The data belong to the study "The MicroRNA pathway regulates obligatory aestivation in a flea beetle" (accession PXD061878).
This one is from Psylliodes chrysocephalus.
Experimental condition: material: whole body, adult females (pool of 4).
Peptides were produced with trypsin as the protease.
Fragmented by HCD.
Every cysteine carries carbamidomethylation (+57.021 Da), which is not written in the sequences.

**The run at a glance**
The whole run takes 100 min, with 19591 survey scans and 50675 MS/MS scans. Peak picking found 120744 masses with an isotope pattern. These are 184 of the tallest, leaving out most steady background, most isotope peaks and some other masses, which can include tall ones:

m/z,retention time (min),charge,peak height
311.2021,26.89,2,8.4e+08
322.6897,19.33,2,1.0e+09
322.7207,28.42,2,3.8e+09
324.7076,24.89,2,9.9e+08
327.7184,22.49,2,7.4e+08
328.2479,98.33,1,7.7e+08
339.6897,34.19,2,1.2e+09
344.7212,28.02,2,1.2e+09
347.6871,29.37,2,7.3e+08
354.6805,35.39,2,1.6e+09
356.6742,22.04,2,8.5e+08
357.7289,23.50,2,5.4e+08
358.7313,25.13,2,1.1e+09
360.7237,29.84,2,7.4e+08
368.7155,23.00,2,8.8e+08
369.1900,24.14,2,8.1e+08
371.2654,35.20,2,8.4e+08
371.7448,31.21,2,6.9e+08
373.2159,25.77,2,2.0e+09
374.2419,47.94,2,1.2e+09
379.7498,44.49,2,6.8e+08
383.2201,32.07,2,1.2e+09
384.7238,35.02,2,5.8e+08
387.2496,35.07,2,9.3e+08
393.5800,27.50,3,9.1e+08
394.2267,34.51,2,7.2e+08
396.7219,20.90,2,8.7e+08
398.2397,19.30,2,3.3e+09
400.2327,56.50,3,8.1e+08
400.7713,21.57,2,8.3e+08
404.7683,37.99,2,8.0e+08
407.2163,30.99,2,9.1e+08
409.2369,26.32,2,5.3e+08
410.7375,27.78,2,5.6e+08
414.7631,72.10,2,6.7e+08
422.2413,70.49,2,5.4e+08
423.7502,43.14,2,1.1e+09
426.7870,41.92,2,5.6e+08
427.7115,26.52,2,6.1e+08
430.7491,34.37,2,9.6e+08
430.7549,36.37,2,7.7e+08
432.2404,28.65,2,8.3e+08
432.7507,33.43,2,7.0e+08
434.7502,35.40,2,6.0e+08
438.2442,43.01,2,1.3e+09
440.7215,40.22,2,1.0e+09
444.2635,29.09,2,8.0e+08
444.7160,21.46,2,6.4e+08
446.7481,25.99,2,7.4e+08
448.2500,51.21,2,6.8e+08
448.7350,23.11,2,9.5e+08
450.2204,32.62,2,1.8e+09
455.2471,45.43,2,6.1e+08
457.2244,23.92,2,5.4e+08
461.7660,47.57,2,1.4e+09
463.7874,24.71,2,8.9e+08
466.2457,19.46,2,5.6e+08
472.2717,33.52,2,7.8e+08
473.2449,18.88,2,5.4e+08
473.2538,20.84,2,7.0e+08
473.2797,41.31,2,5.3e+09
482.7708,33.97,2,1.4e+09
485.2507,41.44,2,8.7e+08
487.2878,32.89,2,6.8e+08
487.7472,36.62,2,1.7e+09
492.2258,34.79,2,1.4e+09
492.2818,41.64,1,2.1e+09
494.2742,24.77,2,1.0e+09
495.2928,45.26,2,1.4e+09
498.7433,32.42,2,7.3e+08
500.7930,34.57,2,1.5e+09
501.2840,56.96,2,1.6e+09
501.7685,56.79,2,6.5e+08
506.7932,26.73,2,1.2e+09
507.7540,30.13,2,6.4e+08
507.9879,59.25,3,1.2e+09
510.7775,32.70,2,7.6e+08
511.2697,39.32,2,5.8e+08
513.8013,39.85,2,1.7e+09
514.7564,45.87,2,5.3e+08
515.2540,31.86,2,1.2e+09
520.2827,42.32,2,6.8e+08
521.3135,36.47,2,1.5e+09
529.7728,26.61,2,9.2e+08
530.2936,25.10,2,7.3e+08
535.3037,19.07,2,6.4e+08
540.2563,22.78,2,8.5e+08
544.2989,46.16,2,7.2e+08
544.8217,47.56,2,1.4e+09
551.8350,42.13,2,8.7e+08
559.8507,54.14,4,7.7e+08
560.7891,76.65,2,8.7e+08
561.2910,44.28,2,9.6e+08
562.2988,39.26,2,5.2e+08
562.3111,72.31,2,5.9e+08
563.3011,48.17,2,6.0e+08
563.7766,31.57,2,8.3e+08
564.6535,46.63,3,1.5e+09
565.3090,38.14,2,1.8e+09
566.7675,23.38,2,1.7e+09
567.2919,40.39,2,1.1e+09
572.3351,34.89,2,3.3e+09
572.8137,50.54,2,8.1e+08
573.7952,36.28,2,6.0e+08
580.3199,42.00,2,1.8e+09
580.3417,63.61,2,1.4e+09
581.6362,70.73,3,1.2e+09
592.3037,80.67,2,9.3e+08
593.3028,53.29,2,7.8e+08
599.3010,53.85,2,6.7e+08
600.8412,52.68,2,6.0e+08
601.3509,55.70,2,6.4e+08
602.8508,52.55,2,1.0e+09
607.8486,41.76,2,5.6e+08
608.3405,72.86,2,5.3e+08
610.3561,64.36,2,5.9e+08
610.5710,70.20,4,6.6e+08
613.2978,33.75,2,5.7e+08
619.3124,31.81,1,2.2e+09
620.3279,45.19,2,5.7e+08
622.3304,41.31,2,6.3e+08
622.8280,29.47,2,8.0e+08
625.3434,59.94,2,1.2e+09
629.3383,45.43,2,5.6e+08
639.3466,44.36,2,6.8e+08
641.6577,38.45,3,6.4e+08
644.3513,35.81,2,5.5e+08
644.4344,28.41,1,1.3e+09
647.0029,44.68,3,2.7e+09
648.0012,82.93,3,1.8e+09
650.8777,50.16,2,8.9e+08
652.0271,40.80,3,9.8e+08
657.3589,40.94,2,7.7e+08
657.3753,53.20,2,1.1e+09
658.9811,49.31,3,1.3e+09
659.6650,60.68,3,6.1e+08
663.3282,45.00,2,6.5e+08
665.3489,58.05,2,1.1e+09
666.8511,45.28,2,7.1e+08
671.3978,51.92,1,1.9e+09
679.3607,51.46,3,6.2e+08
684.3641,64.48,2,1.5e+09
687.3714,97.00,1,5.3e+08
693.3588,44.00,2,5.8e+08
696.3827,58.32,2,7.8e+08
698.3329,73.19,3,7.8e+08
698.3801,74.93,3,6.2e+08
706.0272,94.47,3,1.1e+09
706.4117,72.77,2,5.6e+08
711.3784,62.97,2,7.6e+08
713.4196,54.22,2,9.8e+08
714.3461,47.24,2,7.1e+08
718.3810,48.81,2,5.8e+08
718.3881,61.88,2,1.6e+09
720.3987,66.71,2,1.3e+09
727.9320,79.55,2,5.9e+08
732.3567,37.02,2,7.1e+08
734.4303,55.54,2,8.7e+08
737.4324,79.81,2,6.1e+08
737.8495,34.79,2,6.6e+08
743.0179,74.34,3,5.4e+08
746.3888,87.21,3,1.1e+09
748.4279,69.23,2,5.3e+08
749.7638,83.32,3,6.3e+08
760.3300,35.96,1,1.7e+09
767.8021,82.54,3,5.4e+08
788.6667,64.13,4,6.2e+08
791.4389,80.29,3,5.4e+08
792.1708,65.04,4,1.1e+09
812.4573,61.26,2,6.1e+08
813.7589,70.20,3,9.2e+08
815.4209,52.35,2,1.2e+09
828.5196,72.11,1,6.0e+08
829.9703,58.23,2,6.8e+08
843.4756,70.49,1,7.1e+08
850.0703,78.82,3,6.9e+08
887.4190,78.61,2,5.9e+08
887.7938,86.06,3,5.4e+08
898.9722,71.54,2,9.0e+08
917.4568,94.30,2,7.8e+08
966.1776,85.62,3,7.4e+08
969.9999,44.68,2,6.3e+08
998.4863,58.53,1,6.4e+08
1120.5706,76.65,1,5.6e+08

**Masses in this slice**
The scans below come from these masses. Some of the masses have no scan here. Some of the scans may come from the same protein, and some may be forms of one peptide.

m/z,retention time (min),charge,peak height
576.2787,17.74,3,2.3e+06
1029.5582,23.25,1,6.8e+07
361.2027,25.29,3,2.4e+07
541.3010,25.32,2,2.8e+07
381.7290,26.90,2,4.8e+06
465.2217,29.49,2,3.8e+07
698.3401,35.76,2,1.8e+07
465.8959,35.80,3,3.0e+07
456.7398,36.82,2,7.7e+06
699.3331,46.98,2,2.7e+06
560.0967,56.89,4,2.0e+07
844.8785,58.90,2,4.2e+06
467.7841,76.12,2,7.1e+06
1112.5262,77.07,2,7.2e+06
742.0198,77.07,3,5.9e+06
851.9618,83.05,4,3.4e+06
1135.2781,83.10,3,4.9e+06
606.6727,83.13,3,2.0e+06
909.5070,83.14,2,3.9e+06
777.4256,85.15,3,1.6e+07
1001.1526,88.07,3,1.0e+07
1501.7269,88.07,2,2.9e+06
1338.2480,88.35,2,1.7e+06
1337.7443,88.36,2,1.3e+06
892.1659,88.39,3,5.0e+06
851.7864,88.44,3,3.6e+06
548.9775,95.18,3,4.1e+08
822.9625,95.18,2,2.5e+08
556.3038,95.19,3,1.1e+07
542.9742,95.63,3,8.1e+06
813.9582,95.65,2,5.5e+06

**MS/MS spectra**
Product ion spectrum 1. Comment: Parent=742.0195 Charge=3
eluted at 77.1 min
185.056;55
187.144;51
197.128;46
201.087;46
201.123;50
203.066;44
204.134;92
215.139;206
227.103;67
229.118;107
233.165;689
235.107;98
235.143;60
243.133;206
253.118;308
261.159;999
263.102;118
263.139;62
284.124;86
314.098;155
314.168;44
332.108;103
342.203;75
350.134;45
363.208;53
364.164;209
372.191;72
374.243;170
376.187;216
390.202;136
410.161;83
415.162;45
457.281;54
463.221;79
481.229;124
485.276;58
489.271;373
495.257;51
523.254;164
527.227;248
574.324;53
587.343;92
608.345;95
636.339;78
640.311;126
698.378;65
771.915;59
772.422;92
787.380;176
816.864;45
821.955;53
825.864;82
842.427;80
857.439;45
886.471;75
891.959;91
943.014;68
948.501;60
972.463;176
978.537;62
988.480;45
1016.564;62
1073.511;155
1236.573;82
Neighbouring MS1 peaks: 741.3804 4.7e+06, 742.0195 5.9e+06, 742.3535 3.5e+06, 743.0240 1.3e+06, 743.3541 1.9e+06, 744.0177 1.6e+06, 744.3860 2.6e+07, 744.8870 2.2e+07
What each peak is:
mz,ion
204.134,y2
364.164,y3
527.227,y4
640.311,y5
787.380,y6
972.463,y8
1073.511,y9
1236.573,y10
825.864,y14++
243.133,b2
390.202,b3
574.324,b5
857.439,b8
988.480,b9
816.864,y14-H2O++
372.191,b3-H2O
485.276,b4-H2O
215.139,a2
284.124,internal PEG
374.243,internal LFI
415.162,internal PEGM
Top candidate: ELFIAPEGMYTGQFLYCGK
Estimated confidence: near certain
Source protein: Large ribosomal subunit protein uL2 (PSYICH_LOCUS1052, A0A9P0CE71)

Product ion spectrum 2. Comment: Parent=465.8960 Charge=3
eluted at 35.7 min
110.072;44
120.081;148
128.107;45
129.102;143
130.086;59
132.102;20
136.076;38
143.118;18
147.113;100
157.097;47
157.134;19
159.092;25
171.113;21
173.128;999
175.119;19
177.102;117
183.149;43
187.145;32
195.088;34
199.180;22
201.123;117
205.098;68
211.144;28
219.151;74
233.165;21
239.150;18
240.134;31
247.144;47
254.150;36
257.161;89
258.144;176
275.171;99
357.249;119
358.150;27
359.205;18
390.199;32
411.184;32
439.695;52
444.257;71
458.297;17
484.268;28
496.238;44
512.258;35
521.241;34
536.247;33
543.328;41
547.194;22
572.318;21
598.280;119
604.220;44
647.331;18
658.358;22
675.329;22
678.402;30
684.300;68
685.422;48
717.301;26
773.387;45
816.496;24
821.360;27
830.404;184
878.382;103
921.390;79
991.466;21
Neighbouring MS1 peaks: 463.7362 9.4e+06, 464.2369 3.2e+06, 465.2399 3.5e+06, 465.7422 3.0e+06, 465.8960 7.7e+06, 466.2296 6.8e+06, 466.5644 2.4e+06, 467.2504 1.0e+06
What each peak is:
mz,ion
147.113,y1
275.171,y2
390.199,y3
521.241,y4
684.300,y5
821.360,y6
411.184,y6++
878.382,y7
439.695,y7++
991.466,y8
496.238,y8++
598.280,y10++
201.123,b2
258.144,b3
129.102,y1-H2O
130.086,y1-NH3
257.161,y2-H2O
240.134,b3-H2O
173.128,a2
143.118,internal IG-CO
171.113,internal IG
177.102,internal GF-CO
195.088,internal GH
205.098,internal GF
358.150,internal GHY
547.194,internal HYMD
110.072,immonium H
120.081,immonium F
136.076,immonium Y
Top candidate: SIGFIGHYMDQK
Estimated confidence: near certain
Source protein: ATP-citrate synthase (PSYICH_LOCUS3022, A0A9P0CK62)
Another precursor seems to contribute: VGDDWPLK, charge 2, m/z 465.24; its peaks: b2 157.097, y3 357.249, y4 543.328, y5 658.358, y6 773.387, y7 830.404

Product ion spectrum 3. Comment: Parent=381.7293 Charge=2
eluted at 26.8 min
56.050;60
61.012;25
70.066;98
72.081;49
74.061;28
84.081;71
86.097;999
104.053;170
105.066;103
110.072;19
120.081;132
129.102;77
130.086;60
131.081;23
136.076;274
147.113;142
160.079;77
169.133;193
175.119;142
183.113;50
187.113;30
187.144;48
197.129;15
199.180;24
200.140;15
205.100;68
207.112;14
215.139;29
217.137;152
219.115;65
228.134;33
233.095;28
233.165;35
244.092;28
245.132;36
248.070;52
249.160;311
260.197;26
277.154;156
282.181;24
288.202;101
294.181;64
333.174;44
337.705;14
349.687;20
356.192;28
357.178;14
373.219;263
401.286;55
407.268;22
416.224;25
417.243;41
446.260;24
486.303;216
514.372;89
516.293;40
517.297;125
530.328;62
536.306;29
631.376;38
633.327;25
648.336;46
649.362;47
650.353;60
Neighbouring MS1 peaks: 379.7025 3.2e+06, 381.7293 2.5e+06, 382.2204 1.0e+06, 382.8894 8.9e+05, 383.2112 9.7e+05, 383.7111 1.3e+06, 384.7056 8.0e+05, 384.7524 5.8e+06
What each peak is:
mz,ion
147.113,y1
260.197,y2
407.268,y3
649.362,y6
356.192,b4
129.102,y1-H2O
130.086,y1-NH3
373.219,parent-NH3++
84.081,immonium K-NH3
86.097,immonium L/I
120.081,immonium F
Top candidate: LAGNFLK
Estimated confidence: very likely
Source protein: Virilizer N-terminal domain-containing protein (PSYICH_LOCUS15576, A0A9P0GLE0)

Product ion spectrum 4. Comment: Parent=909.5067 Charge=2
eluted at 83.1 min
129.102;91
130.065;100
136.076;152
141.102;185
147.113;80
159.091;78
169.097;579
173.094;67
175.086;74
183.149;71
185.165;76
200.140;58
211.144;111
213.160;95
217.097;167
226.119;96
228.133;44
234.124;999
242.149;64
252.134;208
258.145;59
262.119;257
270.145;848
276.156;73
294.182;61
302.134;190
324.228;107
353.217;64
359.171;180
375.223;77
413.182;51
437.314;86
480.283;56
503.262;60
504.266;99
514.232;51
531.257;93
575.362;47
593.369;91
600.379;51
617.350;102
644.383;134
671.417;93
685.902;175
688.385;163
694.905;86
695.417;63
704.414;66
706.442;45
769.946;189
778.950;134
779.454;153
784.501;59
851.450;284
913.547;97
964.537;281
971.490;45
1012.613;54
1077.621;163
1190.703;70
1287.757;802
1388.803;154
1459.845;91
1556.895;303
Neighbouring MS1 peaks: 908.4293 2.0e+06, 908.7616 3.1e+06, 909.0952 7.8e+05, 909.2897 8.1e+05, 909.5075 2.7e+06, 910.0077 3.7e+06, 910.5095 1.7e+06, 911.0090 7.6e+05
What each peak is:
mz,ion
147.113,y1
276.156,y2
375.223,y3
504.266,y4
617.350,y5
688.385,y6
851.450,y7
964.537,y8
1077.621,y9
1190.703,y10
1287.757,y11
644.383,y11++
1388.803,y12
694.905,y12++
1459.845,y13
1556.895,y14
778.950,y14++
262.119,b2
359.171,b3
531.257,b5
129.102,y1-H2O
258.145,y2-H2O
685.902,y12-H2O++
769.946,y14-H2O++
413.182,b4-NH3
514.232,b5-NH3
234.124,a2
503.262,a5
141.102,internal PA-CO
169.097,internal PA
173.094,internal AT
183.149,internal PL-CO
211.144,internal PL
252.134,internal PAT-H2O
270.145,internal PAT
324.228,internal PLL
437.314,internal PLLL
480.283,internal PATPL
593.369,internal PATPLL
600.379,internal PLLLY
671.417,internal PLLLYA
136.076,immonium Y
779.454,y14++ isotope
Top candidate: NFPATPLLLYALEVEK
Estimated confidence: near certain
Source protein: ATP-citrate synthase (PSYICH_LOCUS3022, A0A9P0CK62)

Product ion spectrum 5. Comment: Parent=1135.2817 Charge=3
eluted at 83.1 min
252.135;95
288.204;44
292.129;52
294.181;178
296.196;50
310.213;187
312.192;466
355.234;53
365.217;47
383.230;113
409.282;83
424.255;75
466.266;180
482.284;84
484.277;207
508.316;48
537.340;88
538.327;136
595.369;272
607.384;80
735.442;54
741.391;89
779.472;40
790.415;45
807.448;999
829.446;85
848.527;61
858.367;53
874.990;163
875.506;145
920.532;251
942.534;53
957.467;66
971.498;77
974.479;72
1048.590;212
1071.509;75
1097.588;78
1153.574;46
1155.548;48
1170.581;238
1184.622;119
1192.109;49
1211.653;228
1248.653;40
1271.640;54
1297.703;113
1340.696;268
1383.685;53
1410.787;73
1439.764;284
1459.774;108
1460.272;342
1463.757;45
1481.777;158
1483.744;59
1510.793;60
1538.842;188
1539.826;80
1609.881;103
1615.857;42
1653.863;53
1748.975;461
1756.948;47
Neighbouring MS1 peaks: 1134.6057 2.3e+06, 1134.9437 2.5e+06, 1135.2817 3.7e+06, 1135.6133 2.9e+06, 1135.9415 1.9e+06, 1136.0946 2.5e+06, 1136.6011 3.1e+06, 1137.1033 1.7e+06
What each peak is:
mz,ion
288.204,y2
482.284,y4
595.369,y5
807.448,y7
920.532,y8
1048.590,y9
1211.653,y10
1340.696,y11
1439.764,y12
1538.842,y13
1748.975,y15
874.990,y15++
1192.109,y21++
1248.653,y22++
1460.272,y26++
1510.793,y27++
1615.857,y29++
383.230,b4
484.277,b5
779.472,b8
790.415,y7-NH3
252.135,b3-H2O
365.217,b4-H2O
466.266,b5-H2O
355.234,a4
292.129,internal YQ
294.181,internal TPL-H2O
296.196,internal PVV
310.213,internal VPL
312.192,internal TPL
409.282,internal VPLV
424.255,internal PVVQ
508.316,internal PLTPV
537.340,internal PVVQL
538.327,internal PLVVE
607.384,internal PLTPVV
Top candidate: ATPLTPVVQLSMSDN[Deamidated]VPLVVEYQIPDLGHLR via the M+1 peak
Estimated confidence: very likely
Source protein: DNA sliding clamp PCNA (PSYICH_LOCUS14823, A0A9P0GI88)

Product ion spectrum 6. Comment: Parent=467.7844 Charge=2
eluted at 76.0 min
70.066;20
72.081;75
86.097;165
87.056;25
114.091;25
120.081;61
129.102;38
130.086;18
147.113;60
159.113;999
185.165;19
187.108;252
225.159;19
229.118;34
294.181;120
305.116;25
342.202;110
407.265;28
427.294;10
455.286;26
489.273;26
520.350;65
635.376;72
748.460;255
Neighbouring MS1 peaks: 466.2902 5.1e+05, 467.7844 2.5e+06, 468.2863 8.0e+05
What each peak is:
mz,ion
147.113,y1
294.181,y2
407.265,y3
520.350,y4
635.376,y5
748.460,y6
187.108,b2
129.102,y1-H2O
130.086,y1-NH3
159.113,a2
229.118,internal LD
342.202,internal LDL
455.286,internal LDLI
489.273,internal DLIF
72.081,immonium V
86.097,immonium L/I
120.081,immonium F
Top candidate: SVLDLIFK
Estimated confidence: near certain
Source protein: Uncharacterized protein (PSYICH_LOCUS6298, A0A9P0CRR9)

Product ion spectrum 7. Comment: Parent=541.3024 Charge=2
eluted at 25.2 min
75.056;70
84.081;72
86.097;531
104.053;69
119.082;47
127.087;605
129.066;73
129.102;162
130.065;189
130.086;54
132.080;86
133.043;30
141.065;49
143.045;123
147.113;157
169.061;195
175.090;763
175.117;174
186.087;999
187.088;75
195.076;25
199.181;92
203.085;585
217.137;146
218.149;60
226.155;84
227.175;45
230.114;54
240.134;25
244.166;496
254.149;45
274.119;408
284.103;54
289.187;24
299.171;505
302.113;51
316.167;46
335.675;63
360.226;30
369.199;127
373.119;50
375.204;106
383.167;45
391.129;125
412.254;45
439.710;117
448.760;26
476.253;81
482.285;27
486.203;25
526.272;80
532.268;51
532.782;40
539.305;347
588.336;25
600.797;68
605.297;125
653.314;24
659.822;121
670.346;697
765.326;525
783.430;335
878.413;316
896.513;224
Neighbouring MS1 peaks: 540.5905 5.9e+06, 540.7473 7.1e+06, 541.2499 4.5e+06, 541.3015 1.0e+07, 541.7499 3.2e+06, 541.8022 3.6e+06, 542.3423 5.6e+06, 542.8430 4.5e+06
What each peak is:
mz,ion
175.117,y1
369.199,y3
482.285,y4
539.305,y5
670.346,y6
335.675,y6++
783.430,y7
896.513,y8
448.760,y8++
186.087,b2
299.171,b3
412.254,b4
653.314,y6-NH3
169.061,b2-NH3
526.272,b5-NH3
532.782,parent-NH3++
199.181,internal LI-CO
227.175,internal LI
86.097,immonium L/I
104.053,immonium M
Top candidate: GQLIMGIGHR
Estimated confidence: near certain
Source protein: ATP-citrate synthase (PSYICH_LOCUS3022, A0A9P0CK62)

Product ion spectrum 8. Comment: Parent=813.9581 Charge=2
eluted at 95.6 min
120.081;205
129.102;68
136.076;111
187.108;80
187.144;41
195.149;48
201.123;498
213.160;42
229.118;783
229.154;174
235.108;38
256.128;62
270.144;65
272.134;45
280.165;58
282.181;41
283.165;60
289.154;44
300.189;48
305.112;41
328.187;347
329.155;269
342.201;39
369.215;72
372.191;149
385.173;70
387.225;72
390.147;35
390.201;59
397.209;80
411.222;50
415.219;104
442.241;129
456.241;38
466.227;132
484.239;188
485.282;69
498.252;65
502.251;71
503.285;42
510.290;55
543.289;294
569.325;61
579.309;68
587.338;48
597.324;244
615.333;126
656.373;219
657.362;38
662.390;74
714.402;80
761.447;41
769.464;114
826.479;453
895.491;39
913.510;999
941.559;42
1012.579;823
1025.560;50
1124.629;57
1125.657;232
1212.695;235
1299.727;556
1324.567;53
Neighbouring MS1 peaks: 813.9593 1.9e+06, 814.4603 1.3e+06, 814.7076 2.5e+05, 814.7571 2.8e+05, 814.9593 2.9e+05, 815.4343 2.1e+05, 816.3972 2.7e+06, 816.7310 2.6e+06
What each peak is:
mz,ion
272.134,y2
329.155,y3
442.241,y4
543.289,y5
656.373,y6
769.464,y7
826.479,y8
913.510,y9
1012.579,y10
1125.657,y11
1212.695,y12
1299.727,y13
229.118,b2
328.187,b3
415.219,b4
502.251,b5
615.333,b6
714.402,b7
397.209,b4-H2O
484.239,b5-H2O
597.324,b6-H2O
201.123,a2
300.189,a3
387.225,a4
587.338,a6
187.108,internal VS
213.160,internal LV
Top candidate: DLVSSLVSGLLTIGD[Dehydrated]R
Estimated confidence: very likely
Source protein: ATP-citrate synthase (PSYICH_LOCUS3022, A0A9P0CK62)

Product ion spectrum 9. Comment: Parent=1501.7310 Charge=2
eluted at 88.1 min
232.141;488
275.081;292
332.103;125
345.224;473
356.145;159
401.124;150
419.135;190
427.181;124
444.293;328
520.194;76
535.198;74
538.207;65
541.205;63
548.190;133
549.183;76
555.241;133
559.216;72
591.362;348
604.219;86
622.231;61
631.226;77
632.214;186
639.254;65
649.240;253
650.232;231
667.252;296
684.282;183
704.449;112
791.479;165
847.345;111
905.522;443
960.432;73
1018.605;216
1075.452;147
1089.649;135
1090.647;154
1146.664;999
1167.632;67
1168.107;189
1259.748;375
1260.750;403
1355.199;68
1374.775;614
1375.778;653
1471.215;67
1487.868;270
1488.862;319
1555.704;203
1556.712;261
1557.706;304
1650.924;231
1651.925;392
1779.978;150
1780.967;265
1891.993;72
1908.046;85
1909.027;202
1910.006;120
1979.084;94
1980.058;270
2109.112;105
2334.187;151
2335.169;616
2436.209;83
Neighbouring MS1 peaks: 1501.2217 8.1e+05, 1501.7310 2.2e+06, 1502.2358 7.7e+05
What each peak is:
mz,ion
232.141,y2
345.224,y3
444.293,y4
591.362,y5
704.449,y6
791.479,y7
905.522,y8
1018.605,y9
1089.649,y10
1146.664,y11
1259.748,y12
1374.775,y13
1487.868,y14
1650.924,y15
1779.978,y16
1909.027,y17
1980.058,y18
2109.112,y19
2335.169,y21
1168.107,y21++
2436.209,y22
275.081,b2
332.103,b3
419.135,b4
667.252,b6
1891.993,y17-NH3
401.124,b4-H2O
548.190,b5-H2O
549.183,b5-NH3
649.240,b6-H2O
650.232,b6-NH3
639.254,a6
356.145,internal PEE
427.181,internal PEEA
1090.647,y10 isotope
1260.750,y12 isotope
1375.778,y13 isotope
1488.862,y14 isotope
1651.925,y15 isotope
1780.967,y16 isotope
Top candidate: NCGSFTPEEAQ[Deamidated]EYIDIGAINSLFVLGR via the M+1 peak
Estimated confidence: likely
Competing matches: NCGSFTPEEAQEYIDIGAINSLFVLGR via the M+2 peak - long shot
The 1 Da shift has two readings: isotope or deamidation.
Source protein: ATP-citrate synthase (PSYICH_LOCUS3022, A0A9P0CK62)

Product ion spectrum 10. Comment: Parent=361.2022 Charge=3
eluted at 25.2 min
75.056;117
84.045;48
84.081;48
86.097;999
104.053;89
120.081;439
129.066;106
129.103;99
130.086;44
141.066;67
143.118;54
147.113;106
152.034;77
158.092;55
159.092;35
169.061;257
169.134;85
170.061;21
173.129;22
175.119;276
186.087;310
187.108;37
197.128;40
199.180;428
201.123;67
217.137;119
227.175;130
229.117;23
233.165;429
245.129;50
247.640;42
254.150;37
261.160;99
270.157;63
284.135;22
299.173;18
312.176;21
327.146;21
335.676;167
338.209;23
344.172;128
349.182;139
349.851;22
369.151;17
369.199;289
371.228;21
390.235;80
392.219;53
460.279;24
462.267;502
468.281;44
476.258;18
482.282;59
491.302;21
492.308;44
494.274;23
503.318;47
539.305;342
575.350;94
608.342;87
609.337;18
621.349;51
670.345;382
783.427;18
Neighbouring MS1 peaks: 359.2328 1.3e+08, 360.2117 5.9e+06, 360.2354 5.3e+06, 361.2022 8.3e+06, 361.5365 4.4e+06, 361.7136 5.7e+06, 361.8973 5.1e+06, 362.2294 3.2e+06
The same neutral mass as scan 7, at another charge and at about the same time. Recurring here: scan 7's b3, y1, y3, y4, y5, y6, y6++ and y7.
What each peak is:
mz,ion
175.119,y1
312.176,y2
369.199,y3
482.282,y4
539.305,y5
270.157,y5++
670.345,y6
335.676,y6++
783.427,y7
392.219,y7++
186.087,b2
299.173,b3
169.061,b2-NH3
158.092,a2
199.180,internal LI-CO
227.175,internal LI
84.045,immonium Q-NH3
86.097,immonium L/I
104.053,immonium M
Top candidate: GQLIMGIGHR
Estimated confidence: near certain
Source protein: ATP-citrate synthase (PSYICH_LOCUS3022, A0A9P0CK62)

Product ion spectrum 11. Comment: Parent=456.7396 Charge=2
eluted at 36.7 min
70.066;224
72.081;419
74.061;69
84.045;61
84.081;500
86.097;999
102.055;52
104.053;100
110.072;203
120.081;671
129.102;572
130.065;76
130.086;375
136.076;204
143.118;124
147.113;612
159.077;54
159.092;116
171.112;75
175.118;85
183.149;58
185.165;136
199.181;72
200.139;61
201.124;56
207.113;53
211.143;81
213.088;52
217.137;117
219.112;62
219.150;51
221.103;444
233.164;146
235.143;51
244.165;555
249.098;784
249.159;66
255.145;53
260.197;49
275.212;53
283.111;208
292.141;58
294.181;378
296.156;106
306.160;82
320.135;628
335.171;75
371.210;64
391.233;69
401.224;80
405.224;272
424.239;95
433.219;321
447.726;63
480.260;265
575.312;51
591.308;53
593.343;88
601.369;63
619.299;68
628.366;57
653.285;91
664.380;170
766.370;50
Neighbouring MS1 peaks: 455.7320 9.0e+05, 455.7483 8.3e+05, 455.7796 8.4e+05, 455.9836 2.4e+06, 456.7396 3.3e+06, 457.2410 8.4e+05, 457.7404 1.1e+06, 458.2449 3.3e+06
What each peak is:
mz,ion
147.113,y1
294.181,y2
480.260,y3
593.343,y4
664.380,y5
401.224,y6++
249.098,b2
320.135,b3
433.219,b4
619.299,b5
766.370,b6
129.102,y1-H2O
130.086,y1-NH3
84.045,a1
221.103,a2
292.141,a3
405.224,a4
371.210,internal AIW
84.081,immonium K-NH3
86.097,immonium L/I
110.072,immonium H
120.081,immonium F
159.092,immonium W
Top candidate: [Gln->pyro-Glu]-QHAIWFK
Estimated confidence: near certain
Source protein: RHD domain-containing protein (PSYICH_LOCUS1164, A0A9P0CCG8)

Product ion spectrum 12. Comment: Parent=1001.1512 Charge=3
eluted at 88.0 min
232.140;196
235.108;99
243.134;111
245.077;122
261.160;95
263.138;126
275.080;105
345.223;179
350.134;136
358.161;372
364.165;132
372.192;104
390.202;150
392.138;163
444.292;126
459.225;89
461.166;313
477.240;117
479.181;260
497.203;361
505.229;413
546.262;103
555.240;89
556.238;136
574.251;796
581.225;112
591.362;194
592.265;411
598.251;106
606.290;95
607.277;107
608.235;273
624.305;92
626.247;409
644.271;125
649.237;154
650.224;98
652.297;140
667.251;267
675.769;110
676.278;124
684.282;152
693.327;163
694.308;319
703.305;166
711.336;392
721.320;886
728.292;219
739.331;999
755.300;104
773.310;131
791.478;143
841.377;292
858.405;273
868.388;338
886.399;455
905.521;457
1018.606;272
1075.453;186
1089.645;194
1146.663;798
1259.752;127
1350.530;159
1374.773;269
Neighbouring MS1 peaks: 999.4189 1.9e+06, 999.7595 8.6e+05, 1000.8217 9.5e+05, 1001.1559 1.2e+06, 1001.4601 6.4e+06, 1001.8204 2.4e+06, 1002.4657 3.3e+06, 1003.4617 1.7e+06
What each peak is:
mz,ion
232.140,y2
345.223,y3
444.292,y4
591.362,y5
791.478,y7
905.521,y8
1018.606,y9
1089.645,y10
1146.663,y11
1259.752,y12
1374.773,y13
275.080,b2
667.251,b6
1350.530,b12
649.237,b6-H2O
650.224,b6-NH3
555.240,internal PEEAQ
684.282,internal PEEAQE
Top candidate: NCGSFTPEEAQEYIDIGAINSLFVLGR via the M+1 peak
Estimated confidence: near certain
Source protein: ATP-citrate synthase (PSYICH_LOCUS3022, A0A9P0CK62)

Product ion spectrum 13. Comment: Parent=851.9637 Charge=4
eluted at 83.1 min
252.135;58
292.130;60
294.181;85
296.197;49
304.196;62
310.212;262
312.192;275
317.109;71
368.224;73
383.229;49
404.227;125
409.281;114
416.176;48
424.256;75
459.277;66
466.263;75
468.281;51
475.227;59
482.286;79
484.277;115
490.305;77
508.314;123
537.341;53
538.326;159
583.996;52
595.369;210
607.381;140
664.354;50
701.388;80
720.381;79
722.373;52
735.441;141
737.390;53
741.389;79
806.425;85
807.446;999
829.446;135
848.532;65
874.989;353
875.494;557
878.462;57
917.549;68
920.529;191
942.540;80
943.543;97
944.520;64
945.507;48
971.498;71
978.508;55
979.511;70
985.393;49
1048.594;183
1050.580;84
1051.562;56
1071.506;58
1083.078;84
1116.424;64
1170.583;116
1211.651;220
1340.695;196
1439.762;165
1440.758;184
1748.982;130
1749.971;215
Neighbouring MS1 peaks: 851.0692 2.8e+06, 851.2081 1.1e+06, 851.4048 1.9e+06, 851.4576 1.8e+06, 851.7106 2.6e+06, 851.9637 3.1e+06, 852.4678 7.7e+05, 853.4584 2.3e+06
What each peak is:
mz,ion
482.286,y4
595.369,y5
807.446,y7
404.227,y7++
920.529,y8
1048.594,y9
1211.651,y10
1340.695,y11
1439.762,y12
720.381,y12++
1748.982,y15
874.989,y15++
383.229,b4
484.277,b5
1440.758,b14
252.135,b3-H2O
466.263,b5-H2O
292.130,internal YQ
294.181,internal TPL-H2O
296.197,internal PVV
310.212,internal VPL
312.192,internal TPL
317.109,internal SDN
409.281,internal VPLV
416.176,internal SDNV
424.256,internal PVVQ
508.314,internal PLTPV
537.341,internal PVVQL
538.326,internal PLVVE
607.381,internal PLTPVV
701.388,internal PLVVEY
875.494,y15++ isotope
1749.971,y15 isotope
Top candidate: ATPLTPVVQLSMSDNVPLVVEYQIPDLGHLR via the M+3 peak
Estimated confidence: very likely
Source protein: DNA sliding clamp PCNA (PSYICH_LOCUS14823, A0A9P0GI88)

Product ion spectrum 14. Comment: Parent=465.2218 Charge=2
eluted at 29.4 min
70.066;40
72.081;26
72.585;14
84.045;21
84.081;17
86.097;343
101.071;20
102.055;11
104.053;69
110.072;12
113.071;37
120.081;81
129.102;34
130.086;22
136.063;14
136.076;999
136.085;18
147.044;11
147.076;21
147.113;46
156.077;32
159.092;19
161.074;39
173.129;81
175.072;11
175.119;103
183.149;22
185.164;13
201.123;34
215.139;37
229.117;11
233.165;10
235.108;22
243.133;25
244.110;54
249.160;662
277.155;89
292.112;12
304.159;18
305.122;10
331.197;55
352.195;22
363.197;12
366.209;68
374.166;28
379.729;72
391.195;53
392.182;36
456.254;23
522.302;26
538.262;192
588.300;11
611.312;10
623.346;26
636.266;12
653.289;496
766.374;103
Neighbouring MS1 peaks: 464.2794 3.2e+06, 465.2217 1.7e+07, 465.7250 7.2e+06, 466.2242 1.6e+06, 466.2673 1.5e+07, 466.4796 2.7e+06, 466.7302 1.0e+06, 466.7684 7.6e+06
What each peak is:
mz,ion
175.119,y1
304.159,y2
391.195,y3
538.262,y4
653.289,y5
766.374,y6
277.155,b2
392.182,b3
636.266,y5-NH3
249.160,a2
201.123,internal LD-CO
229.117,internal LD
235.108,internal FS
84.045,immonium E-H2O
86.097,immonium L/I
102.055,immonium E
120.081,immonium F
136.076,immonium Y
Top candidate: YLDFSER
Estimated confidence: near certain
Source protein: Large ribosomal subunit protein uL2 (PSYICH_LOCUS1052, A0A9P0CE71)

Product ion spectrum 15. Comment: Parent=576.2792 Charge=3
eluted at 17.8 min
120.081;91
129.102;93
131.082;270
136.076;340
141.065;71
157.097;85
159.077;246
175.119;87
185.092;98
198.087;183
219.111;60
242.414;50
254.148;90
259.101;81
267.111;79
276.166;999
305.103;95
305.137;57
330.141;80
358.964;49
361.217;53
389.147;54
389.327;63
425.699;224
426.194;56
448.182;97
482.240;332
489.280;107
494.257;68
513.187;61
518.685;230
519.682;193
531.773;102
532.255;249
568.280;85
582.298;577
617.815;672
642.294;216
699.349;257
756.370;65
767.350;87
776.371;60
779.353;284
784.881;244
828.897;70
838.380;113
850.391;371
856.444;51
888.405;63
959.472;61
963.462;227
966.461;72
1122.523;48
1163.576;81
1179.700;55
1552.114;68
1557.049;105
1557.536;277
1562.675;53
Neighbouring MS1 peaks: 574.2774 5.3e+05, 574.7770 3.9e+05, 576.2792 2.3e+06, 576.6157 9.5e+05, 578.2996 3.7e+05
What each peak is:
mz,ion
175.119,y1
276.166,y2
642.294,y5
779.353,y6
850.391,y7
425.699,y7++
482.240,y8++
531.773,y9++
582.298,y10++
617.815,y11++
699.349,y12++
756.370,y13++
784.881,y14++
159.077,b2
330.141,b4
776.371,y14-NH3++
141.065,b2-H2O
198.087,b3-H2O
131.082,a2
259.101,internal SGN
136.076,immonium Y
Top candidate: ASGNYATVIAHNHDTR
Estimated confidence: near certain
Source protein: Large ribosomal subunit protein uL2 (PSYICH_LOCUS1052, A0A9P0CE71)

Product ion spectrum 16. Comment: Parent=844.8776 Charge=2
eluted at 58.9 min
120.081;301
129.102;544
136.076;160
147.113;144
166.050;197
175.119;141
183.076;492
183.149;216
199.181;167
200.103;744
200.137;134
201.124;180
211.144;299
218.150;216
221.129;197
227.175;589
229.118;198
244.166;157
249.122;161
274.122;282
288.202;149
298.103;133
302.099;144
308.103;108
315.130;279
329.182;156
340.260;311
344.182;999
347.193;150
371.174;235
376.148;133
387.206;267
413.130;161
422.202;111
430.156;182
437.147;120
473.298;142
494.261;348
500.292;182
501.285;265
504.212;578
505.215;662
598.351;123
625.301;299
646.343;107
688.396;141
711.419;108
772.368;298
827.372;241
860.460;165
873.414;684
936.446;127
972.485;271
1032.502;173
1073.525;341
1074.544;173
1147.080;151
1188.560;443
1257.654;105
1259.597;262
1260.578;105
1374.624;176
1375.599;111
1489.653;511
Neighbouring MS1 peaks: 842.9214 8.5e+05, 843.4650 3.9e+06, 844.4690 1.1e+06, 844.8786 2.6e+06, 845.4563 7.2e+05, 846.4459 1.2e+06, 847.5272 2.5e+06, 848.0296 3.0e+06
What each peak is:
mz,ion
147.113,y1
218.150,y2
347.193,y3
494.261,y4
625.301,y5
772.368,y6
873.414,y7
972.485,y8
1073.525,y9
1188.560,y10
1259.597,y11
1374.624,y12
1489.653,y13
200.103,b2
315.130,b3
430.156,b4
129.102,y1-H2O
201.124,y2-NH3
329.182,y3-H2O
183.076,b2-NH3
298.103,b3-NH3
413.130,b4-NH3
221.129,internal TF-CO
249.122,internal TF
302.099,internal DDA
120.081,immonium F
Top candidate: AQDDADTVTFMFEAK
Estimated confidence: near certain
Source protein: DNA sliding clamp PCNA (PSYICH_LOCUS14823, A0A9P0GI88)

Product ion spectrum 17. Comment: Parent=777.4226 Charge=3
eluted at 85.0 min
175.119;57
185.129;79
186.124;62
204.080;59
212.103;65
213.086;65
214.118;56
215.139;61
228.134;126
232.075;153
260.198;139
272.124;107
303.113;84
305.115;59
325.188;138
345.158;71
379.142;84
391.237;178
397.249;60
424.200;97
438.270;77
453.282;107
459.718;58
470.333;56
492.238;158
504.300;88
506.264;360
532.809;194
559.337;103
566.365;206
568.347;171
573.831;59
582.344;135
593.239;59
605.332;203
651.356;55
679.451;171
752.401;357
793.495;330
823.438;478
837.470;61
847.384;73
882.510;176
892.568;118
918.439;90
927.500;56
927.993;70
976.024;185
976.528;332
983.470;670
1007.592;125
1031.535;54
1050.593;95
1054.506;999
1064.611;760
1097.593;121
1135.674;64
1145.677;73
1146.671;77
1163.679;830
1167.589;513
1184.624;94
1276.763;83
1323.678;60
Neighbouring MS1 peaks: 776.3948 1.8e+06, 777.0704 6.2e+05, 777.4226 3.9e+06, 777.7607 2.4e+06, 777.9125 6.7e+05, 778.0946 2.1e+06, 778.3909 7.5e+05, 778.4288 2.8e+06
What each peak is:
mz,ion
260.198,y2
391.237,y3
506.264,y4
605.332,y5
752.401,y6
823.438,y7
983.470,y8
492.238,y8++
1054.506,y9
1167.589,y10
1323.678,y12
453.282,b4
566.365,b5
679.451,b6
793.495,b7
397.249,b7++
892.568,b8
1007.592,b9
504.300,b9++
1064.611,b10
532.809,b10++
1163.679,b11
582.344,b11++
1276.763,b12
438.270,b8-NH3++
1145.677,b11-H2O
573.831,b11-NH3++
185.129,internal IA
186.124,internal NV-CO
204.080,internal AC-CO
212.103,internal PN
214.118,internal NV
228.134,internal NL
232.075,internal AC
272.124,internal VDG
303.113,internal ACA
325.188,internal PNL
345.158,internal IAC
379.142,internal CAF
1146.671,b11-H2O isotope
Top candidate: KPNLILNVDGVIACAFVDMLK
Estimated confidence: near certain
Source protein: ATP-citrate synthase (PSYICH_LOCUS3022, A0A9P0CK62)

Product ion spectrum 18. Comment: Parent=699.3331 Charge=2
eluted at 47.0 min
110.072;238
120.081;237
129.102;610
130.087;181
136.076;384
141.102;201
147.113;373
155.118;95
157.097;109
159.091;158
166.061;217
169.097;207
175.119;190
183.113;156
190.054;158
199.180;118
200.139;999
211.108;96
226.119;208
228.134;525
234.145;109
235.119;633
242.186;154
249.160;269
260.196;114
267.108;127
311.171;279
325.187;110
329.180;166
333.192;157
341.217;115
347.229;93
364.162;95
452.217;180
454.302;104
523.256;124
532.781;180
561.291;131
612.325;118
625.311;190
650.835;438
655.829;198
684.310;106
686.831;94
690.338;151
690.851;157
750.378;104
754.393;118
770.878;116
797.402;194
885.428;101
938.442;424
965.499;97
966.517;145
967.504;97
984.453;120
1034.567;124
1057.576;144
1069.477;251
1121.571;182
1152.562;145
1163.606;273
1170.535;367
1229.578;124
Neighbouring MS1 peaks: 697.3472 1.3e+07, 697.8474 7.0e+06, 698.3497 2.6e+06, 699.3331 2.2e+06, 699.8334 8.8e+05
What each peak is:
mz,ion
147.113,y1
234.145,y2
452.217,y4
523.256,y5
750.378,y7
938.442,y9
1069.477,y10
1170.535,y11
228.134,b2
329.180,b3
129.102,y1-H2O
130.087,y1-NH3
211.108,b2-NH3
311.171,b3-H2O
200.139,a2
690.338,parent-H2O++
Top candidate: NLTMGMNLASMSK
Estimated confidence: near certain
Source protein: DNA sliding clamp PCNA (PSYICH_LOCUS14823, A0A9P0GI88)

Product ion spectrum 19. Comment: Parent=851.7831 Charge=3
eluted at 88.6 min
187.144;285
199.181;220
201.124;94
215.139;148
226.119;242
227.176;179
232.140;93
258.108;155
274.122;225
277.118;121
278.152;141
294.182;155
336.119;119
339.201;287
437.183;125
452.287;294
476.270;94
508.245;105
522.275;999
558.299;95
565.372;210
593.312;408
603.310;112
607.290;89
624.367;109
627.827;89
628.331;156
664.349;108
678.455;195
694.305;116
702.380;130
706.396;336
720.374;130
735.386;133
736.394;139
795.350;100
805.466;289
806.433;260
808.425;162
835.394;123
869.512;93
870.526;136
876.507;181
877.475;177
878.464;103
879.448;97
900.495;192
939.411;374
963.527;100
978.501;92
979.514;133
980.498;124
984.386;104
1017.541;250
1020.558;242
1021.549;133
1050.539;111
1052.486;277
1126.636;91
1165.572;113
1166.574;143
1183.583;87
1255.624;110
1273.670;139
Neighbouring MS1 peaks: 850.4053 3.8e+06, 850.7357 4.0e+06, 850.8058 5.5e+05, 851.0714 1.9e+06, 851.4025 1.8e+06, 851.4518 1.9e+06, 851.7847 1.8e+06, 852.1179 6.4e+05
What each peak is:
mz,ion
294.182,y2
522.275,y4
593.312,y5
706.396,y6
805.466,y7
876.507,y8
963.527,y9
1020.558,y10
227.176,b2
452.287,b4
565.372,b5
678.455,b6
199.181,a2
336.119,internal YGD
339.201,internal LPQ
Top candidate: ILPQLITAFEYGDAGSAVLAPMFK via the M+1 peak
Estimated confidence: very likely
Source protein: N-terminal kinase-like protein (PSYICH_LOCUS12022, A0A9P0D5I9)

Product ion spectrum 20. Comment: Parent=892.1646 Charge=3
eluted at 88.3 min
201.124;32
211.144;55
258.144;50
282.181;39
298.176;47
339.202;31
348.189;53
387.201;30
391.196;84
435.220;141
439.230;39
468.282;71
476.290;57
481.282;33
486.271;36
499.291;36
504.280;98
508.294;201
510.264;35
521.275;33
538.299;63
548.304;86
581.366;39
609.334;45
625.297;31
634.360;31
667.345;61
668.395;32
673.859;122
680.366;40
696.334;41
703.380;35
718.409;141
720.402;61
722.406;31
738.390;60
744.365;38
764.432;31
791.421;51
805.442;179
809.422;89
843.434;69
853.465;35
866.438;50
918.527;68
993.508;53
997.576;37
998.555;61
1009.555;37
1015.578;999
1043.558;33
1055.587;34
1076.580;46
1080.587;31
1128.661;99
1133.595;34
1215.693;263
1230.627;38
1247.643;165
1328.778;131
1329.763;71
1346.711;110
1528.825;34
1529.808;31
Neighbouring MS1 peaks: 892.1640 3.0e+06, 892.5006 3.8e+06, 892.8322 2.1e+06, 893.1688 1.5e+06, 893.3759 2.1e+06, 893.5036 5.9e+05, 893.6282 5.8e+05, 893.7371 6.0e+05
What each peak is:
mz,ion
348.189,y3
435.220,y4
548.304,y5
718.409,y7
805.442,y8
918.527,y9
1015.578,y10
508.294,y10++
1128.661,y11
1215.693,y12
1328.778,y13
258.144,b3
504.280,b5
667.345,b6
738.390,b7
809.422,b8
866.438,b9
1076.580,b11
1133.595,b12
1247.643,b13
1346.711,b14
997.576,y10-H2O
998.555,y10-NH3
499.291,y10-H2O++
387.201,b4-H2O
486.271,b5-H2O
1230.627,b13-NH3
1528.825,b16-H2O
1529.808,b16-NH3
476.290,a5
201.124,internal IS
211.144,internal PL
298.176,internal SLP
339.202,internal AGPL
391.196,internal GSFV
468.282,internal PLSGL
581.366,internal PLSGLI
Top candidate: IGSFVYAAGPLGNVISLPLSGLISNSK
Estimated confidence: near certain
Source protein: Putative inorganic phosphate cotransporter (PSYICH_LOCUS8770, A0A9P0D106)

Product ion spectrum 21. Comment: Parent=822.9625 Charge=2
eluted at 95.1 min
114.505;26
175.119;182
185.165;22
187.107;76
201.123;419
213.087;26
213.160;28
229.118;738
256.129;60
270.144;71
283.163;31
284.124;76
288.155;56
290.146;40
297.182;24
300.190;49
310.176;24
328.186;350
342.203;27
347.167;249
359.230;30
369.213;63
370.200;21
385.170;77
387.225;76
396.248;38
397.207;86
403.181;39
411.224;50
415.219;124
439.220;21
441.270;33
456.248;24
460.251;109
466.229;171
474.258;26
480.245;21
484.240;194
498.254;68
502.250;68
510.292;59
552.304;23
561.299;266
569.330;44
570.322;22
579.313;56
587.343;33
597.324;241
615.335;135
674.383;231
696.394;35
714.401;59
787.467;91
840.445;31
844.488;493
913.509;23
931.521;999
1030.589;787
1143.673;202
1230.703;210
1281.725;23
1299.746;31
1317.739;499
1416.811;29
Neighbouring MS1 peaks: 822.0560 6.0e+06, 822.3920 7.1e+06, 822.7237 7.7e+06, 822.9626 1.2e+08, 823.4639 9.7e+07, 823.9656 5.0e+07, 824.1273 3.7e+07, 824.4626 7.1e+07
Relative to scan 8, the neutral mass is about 18.01 Da heavier. Shared peaks include scan 8's b2, b3, b4, b5, b6 and b7. Shifted by that mass: scan 8's y2 to 290.146, y3 to 347.167, y4 to 460.251, y5 to 561.299, y6 to 674.383.
What each peak is:
mz,ion
175.119,y1
290.146,y2
347.167,y3
460.251,y4
561.299,y5
674.383,y6
787.467,y7
844.488,y8
931.521,y9
1030.589,y10
1143.673,y11
1230.703,y12
1317.739,y13
1416.811,y14
229.118,b2
328.186,b3
415.219,b4
502.250,b5
615.335,b6
714.401,b7
913.509,y9-H2O
310.176,b3-H2O
397.207,b4-H2O
484.240,b5-H2O
597.324,b6-H2O
696.394,b7-H2O
840.445,b9-H2O
201.123,a2
300.190,a3
387.225,a4
474.258,a5
587.343,a6
185.165,internal LV-CO
187.107,internal VS
213.160,internal LV
270.144,internal SSL-H2O
288.155,internal SSL
Top candidate: DLVSSLVSGLLTIGDR
Estimated confidence: near certain
Source protein: ATP-citrate synthase (PSYICH_LOCUS3022, A0A9P0CK62)

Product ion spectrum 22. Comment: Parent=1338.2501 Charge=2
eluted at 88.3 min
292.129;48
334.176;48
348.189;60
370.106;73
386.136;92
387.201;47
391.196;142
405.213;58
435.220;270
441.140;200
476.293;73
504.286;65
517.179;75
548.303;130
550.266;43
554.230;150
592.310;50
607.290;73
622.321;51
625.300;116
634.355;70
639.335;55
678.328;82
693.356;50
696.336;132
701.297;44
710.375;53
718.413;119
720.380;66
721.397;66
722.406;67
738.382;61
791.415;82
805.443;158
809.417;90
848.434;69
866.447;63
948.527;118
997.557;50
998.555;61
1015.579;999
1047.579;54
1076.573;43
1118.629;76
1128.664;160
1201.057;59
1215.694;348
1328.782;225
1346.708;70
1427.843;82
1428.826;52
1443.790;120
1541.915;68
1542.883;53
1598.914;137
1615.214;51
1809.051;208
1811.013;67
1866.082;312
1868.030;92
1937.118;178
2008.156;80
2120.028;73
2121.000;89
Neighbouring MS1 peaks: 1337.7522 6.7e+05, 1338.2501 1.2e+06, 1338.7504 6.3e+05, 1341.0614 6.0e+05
What each peak is:
mz,ion
348.189,y3
435.220,y4
548.303,y5
718.413,y7
805.443,y8
1015.579,y10
1128.664,y11
1215.694,y12
1328.782,y13
1427.843,y14
1541.915,y15
1598.914,y16
1809.051,y18
1866.082,y19
1937.118,y20
2008.156,y21
405.213,b4
504.286,b5
738.382,b7
809.417,b8
866.447,b9
1076.573,b11
1346.708,b14
997.557,y10-H2O
998.555,y10-NH3
387.201,b4-H2O
720.380,b7-H2O
791.415,b8-H2O
848.434,b9-H2O
292.129,internal GSF
334.176,internal SFV
391.196,internal GSFV
Top candidate: IGSFVYAAGPLGNVISLPLSGLISNSK via the M+1 peak
Estimated confidence: near certain
Source protein: Putative inorganic phosphate cotransporter (PSYICH_LOCUS8770, A0A9P0D106)

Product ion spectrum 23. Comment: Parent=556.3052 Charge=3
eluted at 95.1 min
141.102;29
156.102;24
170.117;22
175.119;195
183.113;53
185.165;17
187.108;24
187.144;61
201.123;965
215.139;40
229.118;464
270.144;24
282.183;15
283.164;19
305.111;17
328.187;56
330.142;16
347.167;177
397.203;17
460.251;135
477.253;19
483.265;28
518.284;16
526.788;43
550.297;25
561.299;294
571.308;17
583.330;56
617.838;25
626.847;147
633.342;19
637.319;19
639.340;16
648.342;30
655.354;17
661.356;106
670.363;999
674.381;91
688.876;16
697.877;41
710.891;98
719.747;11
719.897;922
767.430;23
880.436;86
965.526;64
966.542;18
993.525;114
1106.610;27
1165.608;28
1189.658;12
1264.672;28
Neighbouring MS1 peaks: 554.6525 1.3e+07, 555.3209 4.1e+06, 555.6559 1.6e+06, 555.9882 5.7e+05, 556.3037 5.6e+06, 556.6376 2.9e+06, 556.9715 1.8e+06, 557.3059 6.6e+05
What each peak is: none made
Top candidate: no confident match

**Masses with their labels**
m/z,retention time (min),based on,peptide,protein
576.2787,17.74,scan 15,ASGNYATVIAHNHDTR,Large ribosomal subunit protein uL2 (A0A9P0CE71)
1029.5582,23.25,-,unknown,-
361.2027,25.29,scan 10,GQLIMGIGHR,ATP-citrate synthase (A0A9P0CK62)
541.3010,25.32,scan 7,GQLIMGIGHR,ATP-citrate synthase (A0A9P0CK62)
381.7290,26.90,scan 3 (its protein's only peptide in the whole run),LAGNFLK,Virilizer N-terminal domain-containing protein (A0A9P0GLE0) (rests on one peptide)
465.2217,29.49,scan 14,YLDFSER,Large ribosomal subunit protein uL2 (A0A9P0CE71)
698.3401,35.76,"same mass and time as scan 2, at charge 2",SIGFIGHYMDQK,ATP-citrate synthase (A0A9P0CK62)
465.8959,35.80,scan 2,SIGFIGHYMDQK,ATP-citrate synthase (A0A9P0CK62)
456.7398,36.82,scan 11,[Gln->pyro-Glu]-QHAIWFK,RHD domain-containing protein (A0A9P0CCG8)
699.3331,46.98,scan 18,NLTMGMNLASMSK,DNA sliding clamp PCNA (A0A9P0GI88)
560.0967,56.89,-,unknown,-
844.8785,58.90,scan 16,AQDDADTVTFMFEAK,DNA sliding clamp PCNA (A0A9P0GI88)
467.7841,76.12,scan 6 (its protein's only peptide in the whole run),SVLDLIFK,Uncharacterized protein (A0A9P0CRR9) (rests on one peptide)
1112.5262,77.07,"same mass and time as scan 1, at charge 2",ELFIAPEGMYTGQFLYCGK,Large ribosomal subunit protein uL2 (A0A9P0CE71)
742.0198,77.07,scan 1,ELFIAPEGMYTGQFLYCGK,Large ribosomal subunit protein uL2 (A0A9P0CE71)
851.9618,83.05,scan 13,ATPLTPVVQLSMSDNVPLVVEYQIPDLGHLR via the M+3 peak,DNA sliding clamp PCNA (A0A9P0GI88)
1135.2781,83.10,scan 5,ATPLTPVVQLSMSDN[Deamidated]VPLVVEYQIPDLGHLR via the M+1 peak,DNA sliding clamp PCNA (A0A9P0GI88)
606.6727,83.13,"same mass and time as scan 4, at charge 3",NFPATPLLLYALEVEK,ATP-citrate synthase (A0A9P0CK62)
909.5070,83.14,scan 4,NFPATPLLLYALEVEK,ATP-citrate synthase (A0A9P0CK62)
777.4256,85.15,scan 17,KPNLILNVDGVIACAFVDMLK,ATP-citrate synthase (A0A9P0CK62)
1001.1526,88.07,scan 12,NCGSFTPEEAQEYIDIGAINSLFVLGR via the M+1 peak,ATP-citrate synthase (A0A9P0CK62)
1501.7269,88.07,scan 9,NCGSFTPEEAQ[Deamidated]EYIDIGAINSLFVLGR via the M+1 peak (uncertain),ATP-citrate synthase (A0A9P0CK62)
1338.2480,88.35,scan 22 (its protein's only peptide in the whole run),IGSFVYAAGPLGNVISLPLSGLISNSK via the M+1 peak,Putative inorganic phosphate cotransporter (A0A9P0D106) (rests on one peptide)
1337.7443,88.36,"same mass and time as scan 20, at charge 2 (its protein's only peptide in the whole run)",IGSFVYAAGPLGNVISLPLSGLISNSK,Putative inorganic phosphate cotransporter (A0A9P0D106) (rests on one peptide)
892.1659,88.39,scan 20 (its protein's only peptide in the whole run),IGSFVYAAGPLGNVISLPLSGLISNSK,Putative inorganic phosphate cotransporter (A0A9P0D106) (rests on one peptide)
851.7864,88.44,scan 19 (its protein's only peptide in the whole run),ILPQLITAFEYGDAGSAVLAPMFK via the M+1 peak,N-terminal kinase-like protein (A0A9P0D5I9) (rests on one peptide)
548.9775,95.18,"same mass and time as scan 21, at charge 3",DLVSSLVSGLLTIGDR,ATP-citrate synthase (A0A9P0CK62)
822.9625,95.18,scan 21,DLVSSLVSGLLTIGDR,ATP-citrate synthase (A0A9P0CK62)
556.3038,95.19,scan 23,unknown,-
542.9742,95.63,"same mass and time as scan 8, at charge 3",DLVSSLVSGLLTIGD[Dehydrated]R,ATP-citrate synthase (A0A9P0CK62)
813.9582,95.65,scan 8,DLVSSLVSGLLTIGD[Dehydrated]R,ATP-citrate synthase (A0A9P0CK62)

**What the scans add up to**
- Scans 1, 14 and 15: 3 peptides of Large ribosomal subunit protein uL2 (PSYICH_LOCUS1052, A0A9P0CE71). These scans cover residues 31-37, 74-92 and 129-144 of its 257 residues.
- Scans 2, 4, 7, 8, 9, 10, 12, 17 and 21: 6 peptides of ATP-citrate synthase (PSYICH_LOCUS3022, A0A9P0CK62). These scans cover residues 917-932, 965-974, 995-1010 and 1016-1075 of its 1101 residues.
- Scans 5, 13, 16 and 18: 3 peptides of DNA sliding clamp PCNA (PSYICH_LOCUS14823, A0A9P0GI88). These scans cover residues 65-77, 92-106 and 218-248 of its 260 residues.